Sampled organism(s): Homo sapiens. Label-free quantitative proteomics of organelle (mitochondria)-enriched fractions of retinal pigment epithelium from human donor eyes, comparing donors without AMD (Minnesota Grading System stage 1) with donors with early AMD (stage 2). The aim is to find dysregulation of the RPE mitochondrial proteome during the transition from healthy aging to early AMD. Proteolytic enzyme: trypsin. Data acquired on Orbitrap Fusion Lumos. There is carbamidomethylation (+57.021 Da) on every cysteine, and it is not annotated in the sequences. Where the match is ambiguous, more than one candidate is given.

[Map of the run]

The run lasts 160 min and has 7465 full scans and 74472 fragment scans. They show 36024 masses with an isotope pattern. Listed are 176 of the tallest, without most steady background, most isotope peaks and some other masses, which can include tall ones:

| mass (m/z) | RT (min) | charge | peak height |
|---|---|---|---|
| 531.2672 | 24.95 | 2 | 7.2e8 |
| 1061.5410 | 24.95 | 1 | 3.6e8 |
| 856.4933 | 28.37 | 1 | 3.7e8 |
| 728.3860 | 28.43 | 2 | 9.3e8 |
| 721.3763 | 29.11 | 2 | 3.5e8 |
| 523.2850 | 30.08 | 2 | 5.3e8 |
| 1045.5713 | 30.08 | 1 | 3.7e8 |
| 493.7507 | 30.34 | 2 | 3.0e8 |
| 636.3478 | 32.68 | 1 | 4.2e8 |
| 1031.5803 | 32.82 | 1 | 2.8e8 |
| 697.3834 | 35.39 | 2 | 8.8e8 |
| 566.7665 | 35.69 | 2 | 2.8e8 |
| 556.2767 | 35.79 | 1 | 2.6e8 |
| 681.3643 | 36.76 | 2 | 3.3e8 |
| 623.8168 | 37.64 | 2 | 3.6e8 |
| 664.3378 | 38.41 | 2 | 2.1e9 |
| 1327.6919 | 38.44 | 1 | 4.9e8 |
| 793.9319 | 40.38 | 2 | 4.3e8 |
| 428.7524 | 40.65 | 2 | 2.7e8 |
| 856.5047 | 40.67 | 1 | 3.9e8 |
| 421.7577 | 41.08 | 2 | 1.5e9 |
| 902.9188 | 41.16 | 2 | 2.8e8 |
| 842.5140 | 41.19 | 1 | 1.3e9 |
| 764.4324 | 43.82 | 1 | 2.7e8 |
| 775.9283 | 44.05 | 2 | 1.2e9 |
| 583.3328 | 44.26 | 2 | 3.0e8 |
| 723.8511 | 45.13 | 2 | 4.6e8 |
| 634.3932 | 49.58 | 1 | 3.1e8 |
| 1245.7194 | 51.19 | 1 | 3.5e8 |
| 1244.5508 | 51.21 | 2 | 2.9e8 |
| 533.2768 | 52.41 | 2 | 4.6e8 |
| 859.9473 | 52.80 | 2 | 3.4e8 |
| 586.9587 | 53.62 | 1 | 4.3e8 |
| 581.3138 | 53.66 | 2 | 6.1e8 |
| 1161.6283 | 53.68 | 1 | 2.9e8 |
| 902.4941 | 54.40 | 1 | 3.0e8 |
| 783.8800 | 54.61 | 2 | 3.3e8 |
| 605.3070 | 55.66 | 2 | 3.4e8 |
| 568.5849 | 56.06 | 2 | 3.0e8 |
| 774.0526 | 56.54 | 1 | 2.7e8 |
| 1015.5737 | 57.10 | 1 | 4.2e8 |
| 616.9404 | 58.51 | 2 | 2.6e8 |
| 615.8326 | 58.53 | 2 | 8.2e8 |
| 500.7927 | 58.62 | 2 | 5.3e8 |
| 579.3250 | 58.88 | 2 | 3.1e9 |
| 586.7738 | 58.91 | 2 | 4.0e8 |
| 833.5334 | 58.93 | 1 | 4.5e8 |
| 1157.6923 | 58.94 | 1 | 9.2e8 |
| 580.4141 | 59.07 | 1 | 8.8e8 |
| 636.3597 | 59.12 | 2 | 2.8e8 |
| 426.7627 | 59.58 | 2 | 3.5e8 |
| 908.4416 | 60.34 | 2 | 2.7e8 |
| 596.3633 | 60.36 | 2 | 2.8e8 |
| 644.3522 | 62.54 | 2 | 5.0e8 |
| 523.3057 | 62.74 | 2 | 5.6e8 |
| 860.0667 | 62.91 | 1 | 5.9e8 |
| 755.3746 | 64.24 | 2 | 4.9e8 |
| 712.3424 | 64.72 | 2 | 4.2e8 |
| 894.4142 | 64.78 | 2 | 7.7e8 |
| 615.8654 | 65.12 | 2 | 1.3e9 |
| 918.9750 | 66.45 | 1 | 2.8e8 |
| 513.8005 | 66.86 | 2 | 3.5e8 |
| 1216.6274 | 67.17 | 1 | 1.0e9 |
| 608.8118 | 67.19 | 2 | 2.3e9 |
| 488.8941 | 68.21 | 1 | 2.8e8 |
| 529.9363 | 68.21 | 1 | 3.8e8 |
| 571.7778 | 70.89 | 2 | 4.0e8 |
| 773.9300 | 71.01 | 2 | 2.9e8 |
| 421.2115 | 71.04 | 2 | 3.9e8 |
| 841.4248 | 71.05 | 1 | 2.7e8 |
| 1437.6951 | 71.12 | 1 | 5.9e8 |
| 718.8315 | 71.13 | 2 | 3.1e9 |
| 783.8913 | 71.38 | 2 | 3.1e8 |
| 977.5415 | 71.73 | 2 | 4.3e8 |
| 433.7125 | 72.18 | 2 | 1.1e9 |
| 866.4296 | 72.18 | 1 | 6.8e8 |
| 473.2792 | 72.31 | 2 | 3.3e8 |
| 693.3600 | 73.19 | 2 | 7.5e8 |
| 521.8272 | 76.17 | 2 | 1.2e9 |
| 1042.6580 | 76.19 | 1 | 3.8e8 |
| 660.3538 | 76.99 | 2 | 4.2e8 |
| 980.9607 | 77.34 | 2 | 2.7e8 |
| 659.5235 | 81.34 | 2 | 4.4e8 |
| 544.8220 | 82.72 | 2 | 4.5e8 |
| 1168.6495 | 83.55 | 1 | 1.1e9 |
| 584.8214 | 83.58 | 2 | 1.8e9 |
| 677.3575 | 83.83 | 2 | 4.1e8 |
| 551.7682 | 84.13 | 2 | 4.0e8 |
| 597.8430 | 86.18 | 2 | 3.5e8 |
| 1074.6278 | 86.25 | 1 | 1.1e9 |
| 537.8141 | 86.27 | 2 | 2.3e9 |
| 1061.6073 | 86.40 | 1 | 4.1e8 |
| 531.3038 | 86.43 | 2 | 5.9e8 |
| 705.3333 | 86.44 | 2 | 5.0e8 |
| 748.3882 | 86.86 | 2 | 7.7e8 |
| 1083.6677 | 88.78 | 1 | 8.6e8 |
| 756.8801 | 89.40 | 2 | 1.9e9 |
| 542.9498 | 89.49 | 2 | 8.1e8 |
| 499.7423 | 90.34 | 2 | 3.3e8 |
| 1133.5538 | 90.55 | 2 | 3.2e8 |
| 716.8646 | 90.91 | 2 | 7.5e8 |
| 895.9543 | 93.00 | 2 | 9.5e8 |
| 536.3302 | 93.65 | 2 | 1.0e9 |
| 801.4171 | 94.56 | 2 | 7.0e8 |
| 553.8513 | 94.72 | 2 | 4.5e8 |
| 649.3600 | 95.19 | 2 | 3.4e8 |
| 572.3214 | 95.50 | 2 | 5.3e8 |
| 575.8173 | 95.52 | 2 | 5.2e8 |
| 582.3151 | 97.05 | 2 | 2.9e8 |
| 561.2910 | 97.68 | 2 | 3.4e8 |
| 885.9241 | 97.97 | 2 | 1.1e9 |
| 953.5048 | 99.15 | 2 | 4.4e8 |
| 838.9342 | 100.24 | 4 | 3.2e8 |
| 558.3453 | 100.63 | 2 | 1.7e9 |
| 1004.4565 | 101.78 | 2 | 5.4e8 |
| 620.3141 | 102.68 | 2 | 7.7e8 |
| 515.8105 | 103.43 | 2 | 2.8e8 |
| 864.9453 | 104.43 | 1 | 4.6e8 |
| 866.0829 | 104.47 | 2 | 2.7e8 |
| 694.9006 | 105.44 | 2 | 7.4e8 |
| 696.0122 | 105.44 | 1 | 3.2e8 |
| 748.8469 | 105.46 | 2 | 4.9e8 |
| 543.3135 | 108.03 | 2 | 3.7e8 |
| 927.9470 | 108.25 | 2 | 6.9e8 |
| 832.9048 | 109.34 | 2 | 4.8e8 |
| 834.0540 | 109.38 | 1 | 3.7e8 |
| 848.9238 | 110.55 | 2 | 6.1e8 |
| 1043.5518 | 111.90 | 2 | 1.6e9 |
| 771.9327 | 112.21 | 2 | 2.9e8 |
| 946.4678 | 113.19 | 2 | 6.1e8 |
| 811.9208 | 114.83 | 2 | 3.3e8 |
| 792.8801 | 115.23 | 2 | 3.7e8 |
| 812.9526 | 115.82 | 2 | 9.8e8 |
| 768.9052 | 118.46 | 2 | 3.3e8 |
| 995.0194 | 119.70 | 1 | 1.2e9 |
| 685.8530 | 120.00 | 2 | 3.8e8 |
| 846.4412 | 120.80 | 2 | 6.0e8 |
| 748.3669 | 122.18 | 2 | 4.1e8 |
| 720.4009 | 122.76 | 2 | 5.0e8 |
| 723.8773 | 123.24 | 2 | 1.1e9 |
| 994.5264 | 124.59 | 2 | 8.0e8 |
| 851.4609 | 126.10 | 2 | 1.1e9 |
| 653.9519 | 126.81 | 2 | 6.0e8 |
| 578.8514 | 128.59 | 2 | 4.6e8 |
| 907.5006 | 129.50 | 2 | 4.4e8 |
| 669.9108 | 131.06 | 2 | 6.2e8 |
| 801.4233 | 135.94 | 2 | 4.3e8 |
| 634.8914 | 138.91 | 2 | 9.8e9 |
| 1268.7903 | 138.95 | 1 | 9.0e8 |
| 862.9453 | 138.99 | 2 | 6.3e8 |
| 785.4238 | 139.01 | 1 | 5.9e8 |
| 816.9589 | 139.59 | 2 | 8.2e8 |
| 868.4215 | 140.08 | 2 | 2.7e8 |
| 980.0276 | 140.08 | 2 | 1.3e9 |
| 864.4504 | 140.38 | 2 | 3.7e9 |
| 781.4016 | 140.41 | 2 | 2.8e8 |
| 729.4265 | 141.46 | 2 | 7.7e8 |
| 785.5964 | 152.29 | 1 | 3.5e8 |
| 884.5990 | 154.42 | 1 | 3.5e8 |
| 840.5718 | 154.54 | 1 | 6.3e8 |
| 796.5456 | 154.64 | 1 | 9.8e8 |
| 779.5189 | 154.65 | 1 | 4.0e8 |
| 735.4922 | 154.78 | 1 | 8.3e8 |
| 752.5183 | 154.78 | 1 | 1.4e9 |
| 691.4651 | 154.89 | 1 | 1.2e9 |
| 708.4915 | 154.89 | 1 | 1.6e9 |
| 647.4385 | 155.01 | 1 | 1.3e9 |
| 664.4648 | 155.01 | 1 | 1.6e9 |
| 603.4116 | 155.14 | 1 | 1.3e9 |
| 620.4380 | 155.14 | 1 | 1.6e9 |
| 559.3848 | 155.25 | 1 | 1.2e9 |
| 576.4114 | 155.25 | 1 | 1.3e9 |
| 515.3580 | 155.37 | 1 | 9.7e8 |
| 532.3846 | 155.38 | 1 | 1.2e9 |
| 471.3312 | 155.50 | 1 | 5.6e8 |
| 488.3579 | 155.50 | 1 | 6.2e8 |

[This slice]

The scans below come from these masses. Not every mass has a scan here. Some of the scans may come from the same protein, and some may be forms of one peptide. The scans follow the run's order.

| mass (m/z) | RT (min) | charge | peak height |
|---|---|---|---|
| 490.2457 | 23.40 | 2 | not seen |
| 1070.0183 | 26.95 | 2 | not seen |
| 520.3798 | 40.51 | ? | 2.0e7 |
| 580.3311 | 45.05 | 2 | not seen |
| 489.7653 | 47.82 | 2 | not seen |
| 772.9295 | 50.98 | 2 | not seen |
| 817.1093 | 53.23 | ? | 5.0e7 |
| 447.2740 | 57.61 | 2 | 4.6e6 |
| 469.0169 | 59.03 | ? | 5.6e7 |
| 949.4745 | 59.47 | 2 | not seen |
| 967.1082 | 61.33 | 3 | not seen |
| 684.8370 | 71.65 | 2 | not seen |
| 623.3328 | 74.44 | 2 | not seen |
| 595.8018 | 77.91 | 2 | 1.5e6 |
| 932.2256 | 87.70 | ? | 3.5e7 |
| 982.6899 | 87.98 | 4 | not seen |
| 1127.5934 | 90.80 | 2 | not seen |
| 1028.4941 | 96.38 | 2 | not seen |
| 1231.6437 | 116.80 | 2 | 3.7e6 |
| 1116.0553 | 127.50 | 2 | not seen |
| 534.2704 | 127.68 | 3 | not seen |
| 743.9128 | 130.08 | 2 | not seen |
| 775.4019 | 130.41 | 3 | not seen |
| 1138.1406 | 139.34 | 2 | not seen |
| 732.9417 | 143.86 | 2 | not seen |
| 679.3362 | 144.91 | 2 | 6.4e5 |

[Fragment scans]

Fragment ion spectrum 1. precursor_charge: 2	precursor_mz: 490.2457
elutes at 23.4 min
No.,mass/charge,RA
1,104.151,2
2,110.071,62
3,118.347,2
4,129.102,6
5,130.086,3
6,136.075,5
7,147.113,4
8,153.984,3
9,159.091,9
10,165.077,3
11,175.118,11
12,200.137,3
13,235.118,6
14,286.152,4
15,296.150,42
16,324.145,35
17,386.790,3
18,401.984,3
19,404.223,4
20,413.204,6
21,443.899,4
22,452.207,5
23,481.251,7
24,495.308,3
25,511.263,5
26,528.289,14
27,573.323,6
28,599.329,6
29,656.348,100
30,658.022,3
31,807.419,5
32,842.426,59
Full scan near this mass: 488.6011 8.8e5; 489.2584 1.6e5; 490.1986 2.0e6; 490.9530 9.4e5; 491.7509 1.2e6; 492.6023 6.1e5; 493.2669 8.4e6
Matches:
#1 HWGAPQQR | confident, 99%
Source protein: Peroxisomal membrane protein PEX16 (PEX16, Q9Y5Y5)
Peak assignments: y1 = 175.118; y4 = 528.289; y5 = 599.329; y6 = 656.348; y7 = 842.426; b2 = 324.145; b4 = 452.207; y2-NH3 = 286.152; y4-NH3 = 511.263; y7-NH3++ = 413.204; a2 = 296.150; imm(H) = 110.071; imm(W) = 159.091

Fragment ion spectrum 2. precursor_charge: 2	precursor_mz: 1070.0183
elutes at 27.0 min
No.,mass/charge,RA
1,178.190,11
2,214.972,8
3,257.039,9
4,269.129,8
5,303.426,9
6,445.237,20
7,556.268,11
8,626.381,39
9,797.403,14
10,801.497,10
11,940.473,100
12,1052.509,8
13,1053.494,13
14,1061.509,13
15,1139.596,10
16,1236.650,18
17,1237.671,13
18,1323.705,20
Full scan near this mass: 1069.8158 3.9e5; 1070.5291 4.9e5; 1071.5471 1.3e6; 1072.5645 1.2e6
Matches:
#1 SVSESGPGDSPAKPPEGSAGVAR | possible, 60%
Source protein: Caskin-1 (CASKIN1, Q8WXD9), if the peptide is right
Peak assignments: y10 = 940.473; y12 = 1139.596; y13 = 1236.650; y14 = 1323.705; precursor-NH3++ = 1061.509

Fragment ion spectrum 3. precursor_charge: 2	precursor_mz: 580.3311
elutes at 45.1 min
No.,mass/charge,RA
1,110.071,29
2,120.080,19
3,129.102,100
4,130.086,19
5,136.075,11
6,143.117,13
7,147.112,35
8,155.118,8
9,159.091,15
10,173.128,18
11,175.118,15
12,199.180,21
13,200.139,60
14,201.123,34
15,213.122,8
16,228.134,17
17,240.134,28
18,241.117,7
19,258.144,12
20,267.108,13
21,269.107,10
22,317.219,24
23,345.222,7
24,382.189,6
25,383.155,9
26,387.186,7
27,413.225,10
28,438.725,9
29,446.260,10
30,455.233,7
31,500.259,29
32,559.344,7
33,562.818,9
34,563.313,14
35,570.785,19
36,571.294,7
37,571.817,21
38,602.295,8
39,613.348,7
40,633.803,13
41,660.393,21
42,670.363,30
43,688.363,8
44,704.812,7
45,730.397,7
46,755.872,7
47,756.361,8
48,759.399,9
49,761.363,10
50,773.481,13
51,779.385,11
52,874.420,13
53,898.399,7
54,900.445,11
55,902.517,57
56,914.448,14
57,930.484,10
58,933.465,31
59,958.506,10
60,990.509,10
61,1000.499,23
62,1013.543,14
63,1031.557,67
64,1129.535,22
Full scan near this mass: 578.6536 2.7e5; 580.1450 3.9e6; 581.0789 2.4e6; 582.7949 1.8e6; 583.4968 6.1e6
Matches:
#1 KEELTLEGIK | confident, 99%
Source protein: Eukaryotic initiation factor 4A-II (EIF4A2, Q14240)
Peak assignments: y1 = 147.112; y3 = 317.219; y4 = 446.260; y5 = 559.344; y6 = 660.393; y7 = 773.481; y8 = 902.517; y9 = 1031.557; b2 = 258.144; b3 = 387.186; b9 = 1013.543; y1-H2O = 129.102; y1-NH3 = 130.086; b2-H2O = 240.134; b2-NH3 = 241.117; b7-H2O++ = 413.225; precursor-NH3++ = 571.817
Another precursor seems to contribute: NIIMHEGSWGISHTR/3 at m/z 579.95, with y1 = 175.118; b2 = 228.134; y4 = 500.259; y6 = 670.363; y9 = 1000.499; y10 = 1129.535

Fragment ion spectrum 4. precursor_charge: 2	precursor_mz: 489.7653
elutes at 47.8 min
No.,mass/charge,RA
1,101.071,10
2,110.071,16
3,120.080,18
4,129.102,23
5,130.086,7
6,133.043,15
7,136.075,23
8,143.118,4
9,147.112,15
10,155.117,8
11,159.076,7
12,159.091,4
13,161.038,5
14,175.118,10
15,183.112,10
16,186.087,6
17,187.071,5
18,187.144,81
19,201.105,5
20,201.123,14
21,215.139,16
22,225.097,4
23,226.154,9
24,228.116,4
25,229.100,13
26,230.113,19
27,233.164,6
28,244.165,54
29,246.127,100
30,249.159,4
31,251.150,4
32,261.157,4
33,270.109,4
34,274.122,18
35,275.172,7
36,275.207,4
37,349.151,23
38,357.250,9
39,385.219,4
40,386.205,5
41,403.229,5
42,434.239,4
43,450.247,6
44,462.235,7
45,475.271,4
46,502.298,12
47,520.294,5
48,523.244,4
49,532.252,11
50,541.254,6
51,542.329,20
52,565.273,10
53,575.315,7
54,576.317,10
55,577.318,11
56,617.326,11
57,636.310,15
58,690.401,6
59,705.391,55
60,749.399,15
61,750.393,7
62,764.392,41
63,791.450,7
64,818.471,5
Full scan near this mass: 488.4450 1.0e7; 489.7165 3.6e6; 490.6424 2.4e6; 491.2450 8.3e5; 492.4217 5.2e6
Matches:
#1 TLFDVQQK | confident, 99%
Source protein: Coatomer subunit alpha (COPA, P53621)
Peak assignments: y1 = 147.112; y2 = 275.172; y3 = 403.229; y4 = 502.298; y5 = 617.326; y6 = 764.392; b2 = 215.139; y1-H2O = 129.102; y1-NH3 = 130.086; y3-H2O = 385.219; y3-NH3 = 386.205; a2 = 187.144; imm(Q) = 101.071; imm(F) = 120.080

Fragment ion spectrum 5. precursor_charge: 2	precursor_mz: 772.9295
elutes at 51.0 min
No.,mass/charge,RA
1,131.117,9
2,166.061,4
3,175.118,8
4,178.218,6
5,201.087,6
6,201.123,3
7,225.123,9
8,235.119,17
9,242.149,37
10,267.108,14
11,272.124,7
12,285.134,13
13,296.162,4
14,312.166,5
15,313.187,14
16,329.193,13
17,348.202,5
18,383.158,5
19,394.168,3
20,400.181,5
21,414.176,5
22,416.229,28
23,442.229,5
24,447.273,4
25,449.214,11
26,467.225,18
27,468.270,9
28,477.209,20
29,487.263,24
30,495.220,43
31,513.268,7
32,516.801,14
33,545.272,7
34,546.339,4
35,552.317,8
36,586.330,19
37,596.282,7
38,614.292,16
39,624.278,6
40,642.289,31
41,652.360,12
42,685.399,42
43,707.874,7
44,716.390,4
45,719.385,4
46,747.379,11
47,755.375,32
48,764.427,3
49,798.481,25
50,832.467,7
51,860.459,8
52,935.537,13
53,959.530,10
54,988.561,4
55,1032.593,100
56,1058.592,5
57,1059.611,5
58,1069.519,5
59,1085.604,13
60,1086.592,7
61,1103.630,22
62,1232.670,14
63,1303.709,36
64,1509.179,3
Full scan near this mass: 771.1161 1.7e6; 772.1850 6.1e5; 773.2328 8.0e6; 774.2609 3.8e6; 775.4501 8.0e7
Matches:
#1 LQAEAPHIVVGTPGR | confident, 99%
Source protein: Eukaryotic initiation factor 4A-II (EIF4A2, Q14240)
Peak assignments: y1 = 175.118; y3 = 329.193; y5 = 487.263; y6 = 586.330; y7 = 685.399; y8 = 798.481; y9 = 935.537; y9++ = 468.270; y10 = 1032.593; y10++ = 516.801; y11 = 1103.630; y11++ = 552.317; y12 = 1232.670; y13 = 1303.709; y13++ = 652.360; y14++ = 716.390; b2 = 242.149; b3 = 313.187; b4 = 442.229; b5 = 513.268; b7 = 747.379; b8 = 860.459; b9 = 959.530; b10 = 1058.592; y3-NH3 = 312.166; y11-NH3 = 1086.592; y14-NH3++ = 707.874; b2-NH3 = 225.123; b3-NH3 = 296.162; a7 = 719.385; a8 = 832.467; precursor-NH3++ = 764.427; internal AE = 201.087; internal PH = 235.119; internal AEA = 272.124; internal PHI = 348.202; internal QAEA = 400.181; internal PHIV = 447.273; internal PHIVV = 546.339

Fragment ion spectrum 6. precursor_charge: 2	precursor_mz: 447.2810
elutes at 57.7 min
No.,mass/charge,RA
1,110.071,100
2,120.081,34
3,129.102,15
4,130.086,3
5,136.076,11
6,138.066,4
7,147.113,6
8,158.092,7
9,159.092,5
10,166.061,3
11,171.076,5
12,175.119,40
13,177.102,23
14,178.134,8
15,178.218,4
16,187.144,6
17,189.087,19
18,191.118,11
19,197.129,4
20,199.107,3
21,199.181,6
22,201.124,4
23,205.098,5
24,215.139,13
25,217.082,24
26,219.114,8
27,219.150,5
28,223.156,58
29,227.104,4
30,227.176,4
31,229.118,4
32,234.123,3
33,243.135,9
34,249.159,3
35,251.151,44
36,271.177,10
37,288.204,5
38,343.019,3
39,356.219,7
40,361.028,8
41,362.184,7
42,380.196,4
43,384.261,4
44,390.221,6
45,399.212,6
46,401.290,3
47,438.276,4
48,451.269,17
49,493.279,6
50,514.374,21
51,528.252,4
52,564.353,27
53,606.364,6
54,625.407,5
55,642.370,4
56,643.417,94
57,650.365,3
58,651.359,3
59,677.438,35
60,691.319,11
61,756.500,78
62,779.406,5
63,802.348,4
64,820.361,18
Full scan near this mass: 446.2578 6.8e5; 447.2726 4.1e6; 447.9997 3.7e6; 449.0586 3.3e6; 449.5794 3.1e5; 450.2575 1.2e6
Matches:
#1 HLELLLR | confident, 99%
Source protein: NLR family member X1 (NLRX1, Q86UT6) (or a close relative)
Peak assignments: y1 = 175.119; y2 = 288.204; y3 = 401.290; y4 = 514.374; y5 = 643.417; y6 = 756.500; b2 = 251.151; b3 = 380.196; b4 = 493.279; b5 = 606.364; y1-NH3 = 158.092; y2-NH3 = 271.177; y3-NH3 = 384.261; y5-H2O = 625.407; b3-H2O = 362.184; a2 = 223.156; precursor-H2O++ = 438.276; internal LL-CO = 199.181; internal LE-CO = 215.139; internal LL = 227.176; internal LE = 243.135; internal LEL = 356.219; imm(H) = 110.071

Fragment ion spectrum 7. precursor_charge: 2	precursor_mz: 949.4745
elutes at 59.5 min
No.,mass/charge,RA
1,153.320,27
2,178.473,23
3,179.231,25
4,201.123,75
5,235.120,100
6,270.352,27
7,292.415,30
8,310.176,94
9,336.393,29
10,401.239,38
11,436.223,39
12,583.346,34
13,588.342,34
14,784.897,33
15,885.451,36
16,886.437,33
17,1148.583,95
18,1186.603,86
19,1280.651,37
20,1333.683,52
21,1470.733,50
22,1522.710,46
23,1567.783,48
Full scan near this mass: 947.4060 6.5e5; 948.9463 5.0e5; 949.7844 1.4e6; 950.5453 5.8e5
Matches:
#1 DSKPHFTTVFQNSVYK | probable, 90%
Source protein: Protein C-mannosyl-transferase DPY19L1 (DPY19L1, Q2PZI1)
Peak assignments: y2 = 310.176; y7 = 885.451; y10 = 1186.603; y11 = 1333.683; y12 = 1470.733; y13 = 1567.783

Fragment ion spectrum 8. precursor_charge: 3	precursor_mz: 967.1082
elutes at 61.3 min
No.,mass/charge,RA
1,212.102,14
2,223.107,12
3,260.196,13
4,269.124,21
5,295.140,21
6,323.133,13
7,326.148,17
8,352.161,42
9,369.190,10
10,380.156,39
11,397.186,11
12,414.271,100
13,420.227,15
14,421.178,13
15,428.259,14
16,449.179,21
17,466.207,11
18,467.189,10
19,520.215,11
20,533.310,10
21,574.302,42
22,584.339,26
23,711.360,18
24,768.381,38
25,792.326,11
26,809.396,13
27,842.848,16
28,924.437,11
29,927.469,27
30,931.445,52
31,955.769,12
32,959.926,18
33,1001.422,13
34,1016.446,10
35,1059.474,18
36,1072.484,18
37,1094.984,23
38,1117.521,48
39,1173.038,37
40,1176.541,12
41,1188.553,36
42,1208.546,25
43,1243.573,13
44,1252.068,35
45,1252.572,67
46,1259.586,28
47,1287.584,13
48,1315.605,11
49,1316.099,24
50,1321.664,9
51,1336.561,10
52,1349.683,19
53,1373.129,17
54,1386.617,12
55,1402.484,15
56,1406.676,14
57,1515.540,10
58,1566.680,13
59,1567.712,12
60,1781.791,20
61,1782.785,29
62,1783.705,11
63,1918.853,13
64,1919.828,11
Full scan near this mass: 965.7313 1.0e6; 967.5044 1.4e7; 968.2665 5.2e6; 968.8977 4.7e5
Matches:
#1 GPNGASAGVAAQHSQCFAAWYGHCPGLK | confident, 99%
Source protein: Pyruvate dehydrogenase E1 component subunit beta, mitochondrial (PDHB, P11177)
Peak assignments: y2 = 260.196; y4 = 414.271; y5 = 574.302; y6 = 711.360; y7 = 768.381; y8 = 931.445; y9 = 1117.521; y10 = 1188.553; y11 = 1259.586; y12 = 1406.676; y13 = 1566.680; y15 = 1781.791; y16 = 1918.853; y16++ = 959.926; y18++ = 1059.474; y21++ = 1173.038; y22++ = 1208.546; y23++ = 1252.068; y24++ = 1287.584; y25++ = 1316.099; y26++ = 1373.129; b3 = 269.124; b4 = 326.148; b5 = 397.186; b19 = 1782.785; b22++ = 1094.984; y23-NH3++ = 1243.573; b5-NH3 = 380.156; b6-H2O = 466.207; b6-NH3 = 467.189; b15-H2O = 1315.605; a5 = 369.190; internal PN = 212.102; y23++ isotope = 1252.572
Another precursor seems to contribute: SYTSCCHDFDELCLK/2 at m/z 967.89, with y3 = 420.227; y4 = 533.310; y9 = 1176.541; y10 = 1336.561; b12 = 1515.540

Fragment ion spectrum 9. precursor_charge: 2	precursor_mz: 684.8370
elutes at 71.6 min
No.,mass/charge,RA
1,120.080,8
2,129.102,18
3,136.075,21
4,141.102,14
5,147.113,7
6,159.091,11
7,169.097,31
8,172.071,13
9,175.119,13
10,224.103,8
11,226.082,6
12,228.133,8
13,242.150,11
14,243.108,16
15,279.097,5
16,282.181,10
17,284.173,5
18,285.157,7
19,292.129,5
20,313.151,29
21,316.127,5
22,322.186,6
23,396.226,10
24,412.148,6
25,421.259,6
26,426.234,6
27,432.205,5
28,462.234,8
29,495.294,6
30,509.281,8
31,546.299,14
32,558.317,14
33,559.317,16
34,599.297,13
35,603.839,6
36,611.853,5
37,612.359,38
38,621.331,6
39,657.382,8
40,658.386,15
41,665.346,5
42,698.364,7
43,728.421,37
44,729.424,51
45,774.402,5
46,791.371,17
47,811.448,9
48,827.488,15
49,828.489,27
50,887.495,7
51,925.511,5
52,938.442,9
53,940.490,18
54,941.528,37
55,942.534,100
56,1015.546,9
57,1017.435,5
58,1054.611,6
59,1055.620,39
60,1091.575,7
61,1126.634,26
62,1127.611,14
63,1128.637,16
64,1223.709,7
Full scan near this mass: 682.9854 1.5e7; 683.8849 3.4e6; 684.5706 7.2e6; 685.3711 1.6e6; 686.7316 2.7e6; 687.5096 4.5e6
Matches:
#1 NGAWEIVHWEK | probable, 90%
Source protein: Phospholipid-transporting ATPase IA (ATP8A1, Q9Y2Q0)
Peak assignments: y1 = 147.113; y3 = 462.234; y4 = 599.297; y5 = 698.364; y6 = 811.448; y7 = 940.490; b2 = 172.071; b3 = 243.108; y1-H2O = 129.102; b3-NH3 = 226.082; imm(W) = 159.091
Another precursor seems to contribute: GSPAINVAVHVFR/2 at m/z 683.88, with y1 = 175.119; b4 = 313.151; y2 = 322.186; y3 = 421.259; b5 = 426.234; y4 = 558.317; y5 = 657.382; y6 = 728.421; y7 = 827.488; y8 = 941.528; y9 = 1054.611

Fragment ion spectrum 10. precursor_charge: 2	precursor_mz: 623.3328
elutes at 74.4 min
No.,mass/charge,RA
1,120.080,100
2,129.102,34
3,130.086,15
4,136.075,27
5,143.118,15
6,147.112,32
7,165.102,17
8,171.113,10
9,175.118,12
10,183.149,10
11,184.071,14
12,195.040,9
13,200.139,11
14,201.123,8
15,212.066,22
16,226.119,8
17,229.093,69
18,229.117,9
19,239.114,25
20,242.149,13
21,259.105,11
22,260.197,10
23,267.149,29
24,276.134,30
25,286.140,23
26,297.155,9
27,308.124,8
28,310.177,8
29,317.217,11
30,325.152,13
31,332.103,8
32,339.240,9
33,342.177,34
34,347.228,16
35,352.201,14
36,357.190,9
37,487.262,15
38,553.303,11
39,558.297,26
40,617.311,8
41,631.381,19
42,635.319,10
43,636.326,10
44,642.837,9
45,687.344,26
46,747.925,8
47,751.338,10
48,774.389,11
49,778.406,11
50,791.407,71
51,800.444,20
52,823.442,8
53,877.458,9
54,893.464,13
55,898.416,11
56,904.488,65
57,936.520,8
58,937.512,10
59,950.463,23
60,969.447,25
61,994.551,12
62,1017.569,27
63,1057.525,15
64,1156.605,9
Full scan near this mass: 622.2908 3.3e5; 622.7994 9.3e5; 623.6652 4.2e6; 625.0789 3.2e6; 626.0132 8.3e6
Matches:
#1 NNLLCNGLSLK | confident, 99%
Source protein: Exonuclease 3'-5' domain-containing protein 2 (EXD2, Q9NVH0)
Peak assignments: y1 = 147.112; y2 = 260.197; y3 = 347.228; y6 = 631.381; y7 = 791.407; y8 = 904.488; y9 = 1017.569; b2 = 229.093; b3 = 342.177; y1-H2O = 129.102; y1-NH3 = 130.086; y7-NH3 = 774.389; b2-NH3 = 212.066; b3-NH3 = 325.152; b9-NH3 = 969.447; internal CNG = 332.103
Another precursor seems to contribute: QFVPIKVEQIEAGTPGR/3 at m/z 623.68, with y1 = 175.118; b2 = 276.134; y5 = 487.262; y6 = 558.297; y7 = 687.344; y10 = 1057.525

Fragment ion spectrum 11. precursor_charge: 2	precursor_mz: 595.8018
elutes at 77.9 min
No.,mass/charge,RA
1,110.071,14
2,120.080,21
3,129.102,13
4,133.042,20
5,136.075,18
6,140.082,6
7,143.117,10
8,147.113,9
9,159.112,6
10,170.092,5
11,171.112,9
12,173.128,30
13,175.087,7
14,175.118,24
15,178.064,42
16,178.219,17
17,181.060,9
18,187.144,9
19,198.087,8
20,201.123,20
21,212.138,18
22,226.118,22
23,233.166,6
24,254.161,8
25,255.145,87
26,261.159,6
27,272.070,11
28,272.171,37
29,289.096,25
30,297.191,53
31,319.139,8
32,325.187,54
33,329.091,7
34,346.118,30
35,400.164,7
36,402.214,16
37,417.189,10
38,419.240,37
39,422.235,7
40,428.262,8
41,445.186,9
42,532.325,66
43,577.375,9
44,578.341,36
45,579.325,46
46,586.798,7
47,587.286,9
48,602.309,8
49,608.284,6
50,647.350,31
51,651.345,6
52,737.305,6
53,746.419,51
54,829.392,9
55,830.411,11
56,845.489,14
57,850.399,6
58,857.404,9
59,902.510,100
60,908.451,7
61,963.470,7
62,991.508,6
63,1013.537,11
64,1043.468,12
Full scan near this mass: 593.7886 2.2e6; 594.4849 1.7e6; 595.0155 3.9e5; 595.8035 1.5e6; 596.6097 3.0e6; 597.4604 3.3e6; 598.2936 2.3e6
Matches:
#1 CQGVVDIPFR | confident, 98%
Source protein: Exonuclease 3'-5' domain-containing protein 2 (EXD2, Q9NVH0)
Peak assignments: y1 = 175.118; y3 = 419.240; y4 = 532.325; y5 = 647.350; y6 = 746.419; y7 = 845.489; y8 = 902.510; b2 = 289.096; b3 = 346.118; b4 = 445.186; y3-NH3 = 402.214; y9-NH3 = 1013.537; b2-NH3 = 272.070; b3-NH3 = 329.091; a1 = 133.042; a4 = 417.189; precursor-H2O++ = 586.798; precursor-NH3++ = 587.286; imm(F) = 120.080

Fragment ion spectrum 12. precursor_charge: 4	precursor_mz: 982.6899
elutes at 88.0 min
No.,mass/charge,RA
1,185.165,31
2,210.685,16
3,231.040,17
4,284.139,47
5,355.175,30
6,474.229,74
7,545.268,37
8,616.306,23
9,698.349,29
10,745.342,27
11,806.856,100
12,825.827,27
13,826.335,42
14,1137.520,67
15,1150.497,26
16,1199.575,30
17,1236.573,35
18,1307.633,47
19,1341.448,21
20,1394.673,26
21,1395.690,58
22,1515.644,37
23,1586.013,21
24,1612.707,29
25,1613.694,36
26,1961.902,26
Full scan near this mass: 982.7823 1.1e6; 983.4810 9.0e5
Matches:
#1 VIPLAQDHEDENEEGGEVPWAPPEGSEAAEEAAPSDR | possible, 60%
Source protein: Kinesin-like protein KIF1C (KIF1C, O43896), if the peptide is right
Peak assignments: y4 = 474.229; y5 = 545.268; y6 = 616.306; y7 = 745.342; y15 = 1515.644; y16 = 1612.707; y16++ = 806.856; a2 = 185.165; internal PW = 284.139; internal PWA = 355.175

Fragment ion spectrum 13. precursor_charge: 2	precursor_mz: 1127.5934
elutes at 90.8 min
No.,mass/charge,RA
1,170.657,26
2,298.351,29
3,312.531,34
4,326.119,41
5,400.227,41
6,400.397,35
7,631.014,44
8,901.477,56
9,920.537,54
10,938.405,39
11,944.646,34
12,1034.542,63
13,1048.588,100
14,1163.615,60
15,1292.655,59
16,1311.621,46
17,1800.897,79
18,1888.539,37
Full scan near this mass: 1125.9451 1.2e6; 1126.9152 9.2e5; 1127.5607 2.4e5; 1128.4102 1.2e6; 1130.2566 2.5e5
Matches:
#1 VSPGLPSPNLEN(deam)GAPAVGPVQPR | probable, 90%
Source protein: LIM domain-containing protein 1 (LIMD1, Q9UGP4)
Peak assignments: y3 = 400.227; y9 = 920.537; y11 = 1048.588; y12 = 1163.615; y13 = 1292.655; y21++ = 1034.542

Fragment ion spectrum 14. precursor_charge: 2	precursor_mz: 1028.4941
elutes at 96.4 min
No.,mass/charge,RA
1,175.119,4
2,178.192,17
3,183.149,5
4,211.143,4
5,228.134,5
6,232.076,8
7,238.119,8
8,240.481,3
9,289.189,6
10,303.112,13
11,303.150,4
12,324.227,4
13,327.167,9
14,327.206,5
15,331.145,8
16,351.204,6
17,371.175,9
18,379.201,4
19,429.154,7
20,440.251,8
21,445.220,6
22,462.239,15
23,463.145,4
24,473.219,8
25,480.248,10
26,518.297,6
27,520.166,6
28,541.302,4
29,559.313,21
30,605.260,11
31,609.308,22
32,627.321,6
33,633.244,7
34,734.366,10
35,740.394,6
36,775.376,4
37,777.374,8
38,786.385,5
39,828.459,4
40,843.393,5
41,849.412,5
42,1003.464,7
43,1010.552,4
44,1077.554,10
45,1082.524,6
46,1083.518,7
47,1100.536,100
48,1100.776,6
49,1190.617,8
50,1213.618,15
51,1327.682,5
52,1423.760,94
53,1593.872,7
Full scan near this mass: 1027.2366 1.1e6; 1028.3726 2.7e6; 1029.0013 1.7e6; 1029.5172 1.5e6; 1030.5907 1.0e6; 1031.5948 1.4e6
Matches:
#1 CAACGLPILPPEGSDETIR | confident, 99%
Source protein: LIM domain-containing protein 1 (LIMD1, Q9UGP4)
Peak assignments: y1 = 175.119; y4 = 518.297; y7 = 777.374; y9 = 1003.464; y10 = 1100.536; y11 = 1213.618; y13 = 1423.760; y15 = 1593.872; b2 = 232.076; b3 = 303.112; b4 = 463.145; b5 = 520.166; b6 = 633.244; b8 = 843.393; y10-H2O = 1082.524; a6 = 605.260; internal LP-CO = 183.149; internal LP = 211.143; internal LPI = 324.227; internal CGL = 331.145; y10-H2O isotope = 1083.518

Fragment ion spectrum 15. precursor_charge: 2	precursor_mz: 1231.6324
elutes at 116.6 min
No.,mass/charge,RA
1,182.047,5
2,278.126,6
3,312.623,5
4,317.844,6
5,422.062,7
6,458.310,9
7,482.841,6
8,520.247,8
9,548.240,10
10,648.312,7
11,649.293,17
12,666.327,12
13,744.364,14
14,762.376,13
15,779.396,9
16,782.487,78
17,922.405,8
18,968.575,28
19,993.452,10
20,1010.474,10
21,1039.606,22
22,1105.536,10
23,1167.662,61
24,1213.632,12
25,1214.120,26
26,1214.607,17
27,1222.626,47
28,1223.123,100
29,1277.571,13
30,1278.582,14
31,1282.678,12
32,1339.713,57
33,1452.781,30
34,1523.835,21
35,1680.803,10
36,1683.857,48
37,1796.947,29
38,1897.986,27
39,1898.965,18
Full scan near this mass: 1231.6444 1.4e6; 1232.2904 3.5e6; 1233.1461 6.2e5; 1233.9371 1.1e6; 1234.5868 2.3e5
Matches:
#1 QIEGHTICALGDGAAWPVQGLIR | confident, 99%
Source protein: NADH dehydrogenase [ubiquinone] flavoprotein 1, mitochondrial (NDUFV1, P49821)
Peak assignments: y4 = 458.310; y7 = 782.487; y8 = 968.575; y9 = 1039.606; y11 = 1167.662; y12 = 1282.678; y13 = 1339.713; y14 = 1452.781; y15 = 1523.835; y16 = 1683.857; y17 = 1796.947; y18 = 1897.986; b6 = 666.327; b7 = 779.396; b9 = 1010.474; b12++ = 648.312; b16 = 1680.803; b5-NH3 = 548.240; b6-NH3 = 649.293; b7-NH3 = 762.376; b8-NH3 = 922.405; b9-NH3 = 993.452; b10-H2O = 1105.536; b12-H2O = 1277.571; b12-NH3 = 1278.582; precursor-H2O++ = 1222.626; precursor-NH3++ = 1223.123

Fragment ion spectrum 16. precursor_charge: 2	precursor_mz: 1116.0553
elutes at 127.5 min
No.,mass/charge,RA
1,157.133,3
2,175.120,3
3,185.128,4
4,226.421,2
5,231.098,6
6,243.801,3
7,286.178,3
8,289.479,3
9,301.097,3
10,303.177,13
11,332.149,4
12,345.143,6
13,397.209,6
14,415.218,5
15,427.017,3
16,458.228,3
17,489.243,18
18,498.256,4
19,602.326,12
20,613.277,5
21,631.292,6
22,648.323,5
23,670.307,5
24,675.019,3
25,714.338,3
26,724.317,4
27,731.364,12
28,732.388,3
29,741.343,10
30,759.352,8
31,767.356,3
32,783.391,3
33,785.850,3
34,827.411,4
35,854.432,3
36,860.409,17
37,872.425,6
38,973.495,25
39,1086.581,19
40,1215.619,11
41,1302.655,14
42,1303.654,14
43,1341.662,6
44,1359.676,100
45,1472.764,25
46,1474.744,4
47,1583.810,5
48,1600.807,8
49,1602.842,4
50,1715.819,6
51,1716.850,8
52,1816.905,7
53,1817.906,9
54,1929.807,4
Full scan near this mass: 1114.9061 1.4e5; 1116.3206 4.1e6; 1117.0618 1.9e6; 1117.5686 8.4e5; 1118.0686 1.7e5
Matches:
#1 IATETDQIGSEIIEELGEQR | confident, 99%
Source protein: Vesicle transport through interaction with t-SNAREs homolog 1B (VTI1B, Q9UEU0)
Peak assignments: y1 = 175.120; y2 = 303.177; y4 = 489.243; y5 = 602.326; y6 = 731.364; y7 = 860.409; y8 = 973.495; y9 = 1086.581; y10 = 1215.619; y11 = 1302.655; y12 = 1359.676; y13 = 1472.764; y14 = 1600.807; y15 = 1715.819; y16 = 1816.905; b2 = 185.128; b3 = 286.178; b4 = 415.218; b6 = 631.292; b7 = 759.352; b8 = 872.425; y6-NH3 = 714.338; y12-H2O = 1341.662; y14-NH3 = 1583.810; b4-H2O = 397.209; b5-H2O = 498.256; b6-H2O = 613.277; b7-H2O = 741.343; b8-H2O = 854.432; a2 = 157.133; internal TE = 231.098; internal TDQ = 345.143; internal TDQI = 458.228; y11 isotope = 1303.654; y16 isotope = 1817.906

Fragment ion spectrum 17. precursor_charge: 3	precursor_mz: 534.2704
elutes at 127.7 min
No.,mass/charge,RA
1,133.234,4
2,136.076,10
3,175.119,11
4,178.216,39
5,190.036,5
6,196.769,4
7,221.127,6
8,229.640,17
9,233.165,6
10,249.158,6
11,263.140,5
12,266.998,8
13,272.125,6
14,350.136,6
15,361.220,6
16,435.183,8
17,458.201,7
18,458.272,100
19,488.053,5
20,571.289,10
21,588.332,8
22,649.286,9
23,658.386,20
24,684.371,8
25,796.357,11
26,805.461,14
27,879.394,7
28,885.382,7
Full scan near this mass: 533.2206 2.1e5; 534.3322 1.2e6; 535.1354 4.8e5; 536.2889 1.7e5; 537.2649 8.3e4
Matches:
#1 IGESDFFFTVPVSR | probable, 90%
Source protein: Retinol-binding protein 3 (RBP3, P10745)
Peak assignments: y1 = 175.119; y3 = 361.220; y4 = 458.272; y4++ = 229.640; y6 = 658.386; y7 = 805.461; b6 = 649.286; b7 = 796.357; y4-NH3++ = 221.127; internal SDF = 350.136

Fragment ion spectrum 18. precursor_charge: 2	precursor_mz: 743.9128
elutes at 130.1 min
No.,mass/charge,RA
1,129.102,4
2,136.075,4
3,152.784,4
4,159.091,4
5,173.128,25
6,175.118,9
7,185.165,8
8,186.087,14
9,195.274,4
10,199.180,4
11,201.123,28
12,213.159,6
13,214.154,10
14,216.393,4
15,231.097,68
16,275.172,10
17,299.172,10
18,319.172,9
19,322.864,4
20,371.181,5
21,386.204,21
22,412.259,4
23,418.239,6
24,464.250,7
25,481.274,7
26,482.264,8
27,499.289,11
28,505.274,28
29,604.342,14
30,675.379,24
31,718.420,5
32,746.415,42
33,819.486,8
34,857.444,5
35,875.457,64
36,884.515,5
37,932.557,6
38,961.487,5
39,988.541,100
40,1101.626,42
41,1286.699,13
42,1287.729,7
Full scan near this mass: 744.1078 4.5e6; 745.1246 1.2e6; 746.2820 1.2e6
Matches:
#1 SLGQILEAAVSVGSR | confident, 99%
Source protein: Maestro heat-like repeat-containing protein family member 1 (MROH1, Q8NDA8)
Peak assignments: y1 = 175.118; y3 = 319.172; y4 = 418.239; y5 = 505.274; y6 = 604.342; y7 = 675.379; y8 = 746.415; y9 = 875.457; y10 = 988.541; y11 = 1101.626; y13 = 1286.699; b2 = 201.123; b4 = 386.204; b5 = 499.289; y9-H2O = 857.444; b5-H2O = 481.274; b5-NH3 = 482.264; a2 = 173.128; internal GQ = 186.087; internal LGQ = 299.172

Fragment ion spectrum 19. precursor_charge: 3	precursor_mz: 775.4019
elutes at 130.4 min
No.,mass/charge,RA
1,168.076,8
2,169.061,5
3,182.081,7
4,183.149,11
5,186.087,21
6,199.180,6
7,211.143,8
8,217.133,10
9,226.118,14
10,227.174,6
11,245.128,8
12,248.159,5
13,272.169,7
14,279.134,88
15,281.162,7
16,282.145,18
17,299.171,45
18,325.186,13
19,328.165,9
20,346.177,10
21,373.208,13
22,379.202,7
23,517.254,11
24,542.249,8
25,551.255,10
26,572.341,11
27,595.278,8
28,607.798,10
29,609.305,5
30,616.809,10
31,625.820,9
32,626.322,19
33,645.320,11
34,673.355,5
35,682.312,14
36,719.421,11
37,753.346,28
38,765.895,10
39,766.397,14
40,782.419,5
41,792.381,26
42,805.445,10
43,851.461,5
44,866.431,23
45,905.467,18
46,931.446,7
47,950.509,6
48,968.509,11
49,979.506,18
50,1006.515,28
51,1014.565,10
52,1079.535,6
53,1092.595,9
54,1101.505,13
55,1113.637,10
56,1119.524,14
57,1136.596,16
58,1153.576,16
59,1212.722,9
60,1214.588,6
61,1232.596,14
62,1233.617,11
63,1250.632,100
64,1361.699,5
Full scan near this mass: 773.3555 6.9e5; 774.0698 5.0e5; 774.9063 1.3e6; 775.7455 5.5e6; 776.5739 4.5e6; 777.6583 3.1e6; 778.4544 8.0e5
Matches:
#1 ASELDKDTASTIILLASSEMTK | probable, 90%
Source protein: Maestro heat-like repeat-containing protein family member 1 (MROH1, Q8NDA8)
Peak assignments: y2 = 248.159; y3 = 379.202; y5 = 595.278; y6 = 682.312; y7 = 753.346; y8 = 866.431; y9 = 979.506; y10 = 1092.595; b9 = 931.446; b11 = 1119.524; b12 = 1232.596; b12++ = 616.809; b13++ = 673.355; b6-H2O = 626.322; b11-H2O = 1101.505; b11-H2O++ = 551.255; b12-H2O = 1214.588; b12-H2O++ = 607.798; internal ASTI = 373.208

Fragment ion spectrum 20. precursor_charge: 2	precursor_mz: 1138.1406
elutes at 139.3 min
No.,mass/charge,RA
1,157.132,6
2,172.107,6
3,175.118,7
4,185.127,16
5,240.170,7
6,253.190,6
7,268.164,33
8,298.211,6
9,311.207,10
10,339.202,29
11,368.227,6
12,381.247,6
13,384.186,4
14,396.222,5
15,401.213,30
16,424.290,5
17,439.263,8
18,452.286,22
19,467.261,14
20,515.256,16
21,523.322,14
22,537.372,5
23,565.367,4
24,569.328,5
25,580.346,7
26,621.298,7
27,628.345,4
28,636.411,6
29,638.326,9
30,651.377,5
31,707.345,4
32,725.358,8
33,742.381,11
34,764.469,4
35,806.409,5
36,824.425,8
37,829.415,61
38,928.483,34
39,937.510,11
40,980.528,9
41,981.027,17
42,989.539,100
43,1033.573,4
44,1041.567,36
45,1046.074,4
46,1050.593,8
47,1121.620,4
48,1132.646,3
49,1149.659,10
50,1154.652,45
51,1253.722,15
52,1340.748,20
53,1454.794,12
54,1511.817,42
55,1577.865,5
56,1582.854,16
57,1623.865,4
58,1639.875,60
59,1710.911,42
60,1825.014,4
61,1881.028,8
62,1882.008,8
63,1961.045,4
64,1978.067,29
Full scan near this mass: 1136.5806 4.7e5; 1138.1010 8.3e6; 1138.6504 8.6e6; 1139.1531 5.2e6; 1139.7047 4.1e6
Matches:
#1 IAIPGLAGAGNSVLLVSNLNPER | confident, 99%
Source protein: Polypyrimidine tract-binding protein 1 (PTBP1, P26599)
Peak assignments: y1 = 175.118; y3 = 401.213; y4 = 515.256; y5 = 628.345; y6 = 742.381; y7 = 829.415; y8 = 928.483; y9 = 1041.567; y10 = 1154.652; y11 = 1253.722; y12 = 1340.748; y13 = 1454.794; y14 = 1511.817; y15 = 1582.854; y16 = 1639.875; y17 = 1710.911; y19 = 1881.028; y20 = 1978.067; y20++ = 989.539; y21++ = 1046.074; b2 = 185.127; b3 = 298.211; b5 = 452.286; b6 = 565.367; b7 = 636.411; b9 = 764.469; b13 = 1121.620; y3-NH3 = 384.186; y6-NH3 = 725.358; y20-NH3 = 1961.045; y20-H2O++ = 980.528; y20-NH3++ = 981.027; a2 = 157.132; a5 = 424.290; a6 = 537.372; internal IPG = 268.164; internal AIPG = 339.202; internal IPGL = 381.247; internal PGLAG = 396.222; internal PGLAGA = 467.261

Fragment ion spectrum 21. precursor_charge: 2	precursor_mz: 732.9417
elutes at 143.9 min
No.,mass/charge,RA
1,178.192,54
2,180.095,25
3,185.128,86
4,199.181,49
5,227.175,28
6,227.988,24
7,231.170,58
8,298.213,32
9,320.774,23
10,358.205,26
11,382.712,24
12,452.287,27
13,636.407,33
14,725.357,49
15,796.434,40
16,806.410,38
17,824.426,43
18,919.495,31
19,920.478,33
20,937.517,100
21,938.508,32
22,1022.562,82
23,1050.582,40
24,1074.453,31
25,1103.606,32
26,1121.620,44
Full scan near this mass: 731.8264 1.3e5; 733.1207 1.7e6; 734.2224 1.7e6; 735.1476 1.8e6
Relative to scan 20, this peptide measures about 810.40 Da lighter. The peaks in common include scan 20's b2, b3, b5, b7 and b13. Shifted by that mass: that scan's y9 to 231.170 (y2 here).
Matches:
#1 IAIPGLAGAGNSVLLV | probable, 90%
Source protein: Polypyrimidine tract-binding protein 1 (PTBP1, P26599)
Peak assignments: y2 = 231.170; b2 = 185.128; b3 = 298.213; b5 = 452.287; b7 = 636.407; b12 = 1022.562; b13 = 1121.620

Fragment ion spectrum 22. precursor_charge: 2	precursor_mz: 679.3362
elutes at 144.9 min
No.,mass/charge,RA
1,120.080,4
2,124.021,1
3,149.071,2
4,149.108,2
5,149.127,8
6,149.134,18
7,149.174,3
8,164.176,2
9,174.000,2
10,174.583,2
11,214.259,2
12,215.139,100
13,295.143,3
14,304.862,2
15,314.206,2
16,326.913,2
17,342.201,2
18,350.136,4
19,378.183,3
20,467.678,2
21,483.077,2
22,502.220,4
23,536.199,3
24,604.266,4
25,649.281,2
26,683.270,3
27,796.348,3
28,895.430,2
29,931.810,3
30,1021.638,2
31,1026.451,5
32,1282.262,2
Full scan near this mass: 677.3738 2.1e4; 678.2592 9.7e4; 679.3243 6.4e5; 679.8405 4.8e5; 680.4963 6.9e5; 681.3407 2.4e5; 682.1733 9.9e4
Relative to scan 17, this peptide measures about 243.13 Da lighter. Recurring here: that scan's b6 and b7. Moved by the same mass: that scan's y4 to 215.139 (y2 here).
Matches:
#1 IGESDFFFTVPV | probable, 90%
Source protein: Retinol-binding protein 3 (RBP3, P10745)
Peak assignments: y2 = 215.139; y3 = 314.206; b5 = 502.220; b6 = 649.281; b7 = 796.348; b9-H2O = 1026.451; internal FF = 295.143; internal SDF = 350.136; imm(F) = 120.080

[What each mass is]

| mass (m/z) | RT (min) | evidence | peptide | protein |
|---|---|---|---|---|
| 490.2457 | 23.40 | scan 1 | HWGAPQQR | PEX16 |
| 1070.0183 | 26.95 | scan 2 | SVSESGPGDSPAKPPEGSAGVAR (uncertain) | CASKIN1, if the peptide is right |
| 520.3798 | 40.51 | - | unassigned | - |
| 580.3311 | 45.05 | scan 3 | KEELTLEGIK | EIF4A2 |
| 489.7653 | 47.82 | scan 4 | TLFDVQQK | COPA |
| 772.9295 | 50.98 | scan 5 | LQAEAPHIVVGTPGR | EIF4A2 |
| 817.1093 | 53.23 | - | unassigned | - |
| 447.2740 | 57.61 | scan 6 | HLELLLR | NLRX1 (or a close relative) |
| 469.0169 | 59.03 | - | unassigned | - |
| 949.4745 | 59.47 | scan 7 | DSKPHFTTVFQNSVYK | DPY19L1 |
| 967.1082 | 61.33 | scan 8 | GPNGASAGVAAQHSQCFAAWYGHCPGLK | PDHB |
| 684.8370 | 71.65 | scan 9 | NGAWEIVHWEK | ATP8A1 |
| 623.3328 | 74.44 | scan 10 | NNLLCNGLSLK | EXD2 |
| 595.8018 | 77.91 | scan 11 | CQGVVDIPFR | EXD2 |
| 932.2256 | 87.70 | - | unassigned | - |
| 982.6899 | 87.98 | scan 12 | VIPLAQDHEDENEEGGEVPWAPPEGSEAAEEAAPSDR (uncertain) | KIF1C, if the peptide is right |
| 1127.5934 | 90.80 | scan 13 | VSPGLPSPNLEN(deam)GAPAVGPVQPR | LIMD1 |
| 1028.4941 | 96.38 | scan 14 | CAACGLPILPPEGSDETIR | LIMD1 |
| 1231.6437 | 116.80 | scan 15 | QIEGHTICALGDGAAWPVQGLIR | NDUFV1 |
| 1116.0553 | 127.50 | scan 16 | IATETDQIGSEIIEELGEQR | VTI1B |
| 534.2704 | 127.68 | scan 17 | IGESDFFFTVPVSR | RBP3 |
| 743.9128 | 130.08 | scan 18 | SLGQILEAAVSVGSR | MROH1 |
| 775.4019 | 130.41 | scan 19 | ASELDKDTASTIILLASSEMTK | MROH1 |
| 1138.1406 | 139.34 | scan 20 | IAIPGLAGAGNSVLLVSNLNPER | PTBP1 |
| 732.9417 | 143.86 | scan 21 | IAIPGLAGAGNSVLLV | PTBP1 |
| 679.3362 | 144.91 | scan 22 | IGESDFFFTVPV | RBP3 |

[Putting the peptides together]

- Scans 3 and 5: 2 peptides of Eukaryotic initiation factor 4A-II (EIF4A2, Q14240). These scans cover residues 148-162 and 239-248 of its 407 residues.
- Scans 10 and 11: 2 peptides of Exonuclease 3'-5' domain-containing protein 2 (EXD2, Q9NVH0). These scans cover residues 198-208 and 284-293 of its 621 residues.
- Scans 13 and 14: 2 peptides of LIM domain-containing protein 1 (LIMD1, Q9UGP4). These scans cover residues 271-293 and 597-615 of its 676 residues.
- Scans 17 and 22: 2 peptides of Retinol-binding protein 3 (RBP3, P10745). These scans cover residues 271-284 of its 1247 residues.
- Scans 18 and 19: 2 peptides of Maestro heat-like repeat-containing protein family member 1 (MROH1, Q8NDA8). These scans cover residues 77-98 and 286-300 of its 1641 residues.
- Scans 20 and 21: 2 peptides of Polypyrimidine tract-binding protein 1 (PTBP1, P26599). These scans cover residues 352-374 of its 557 residues.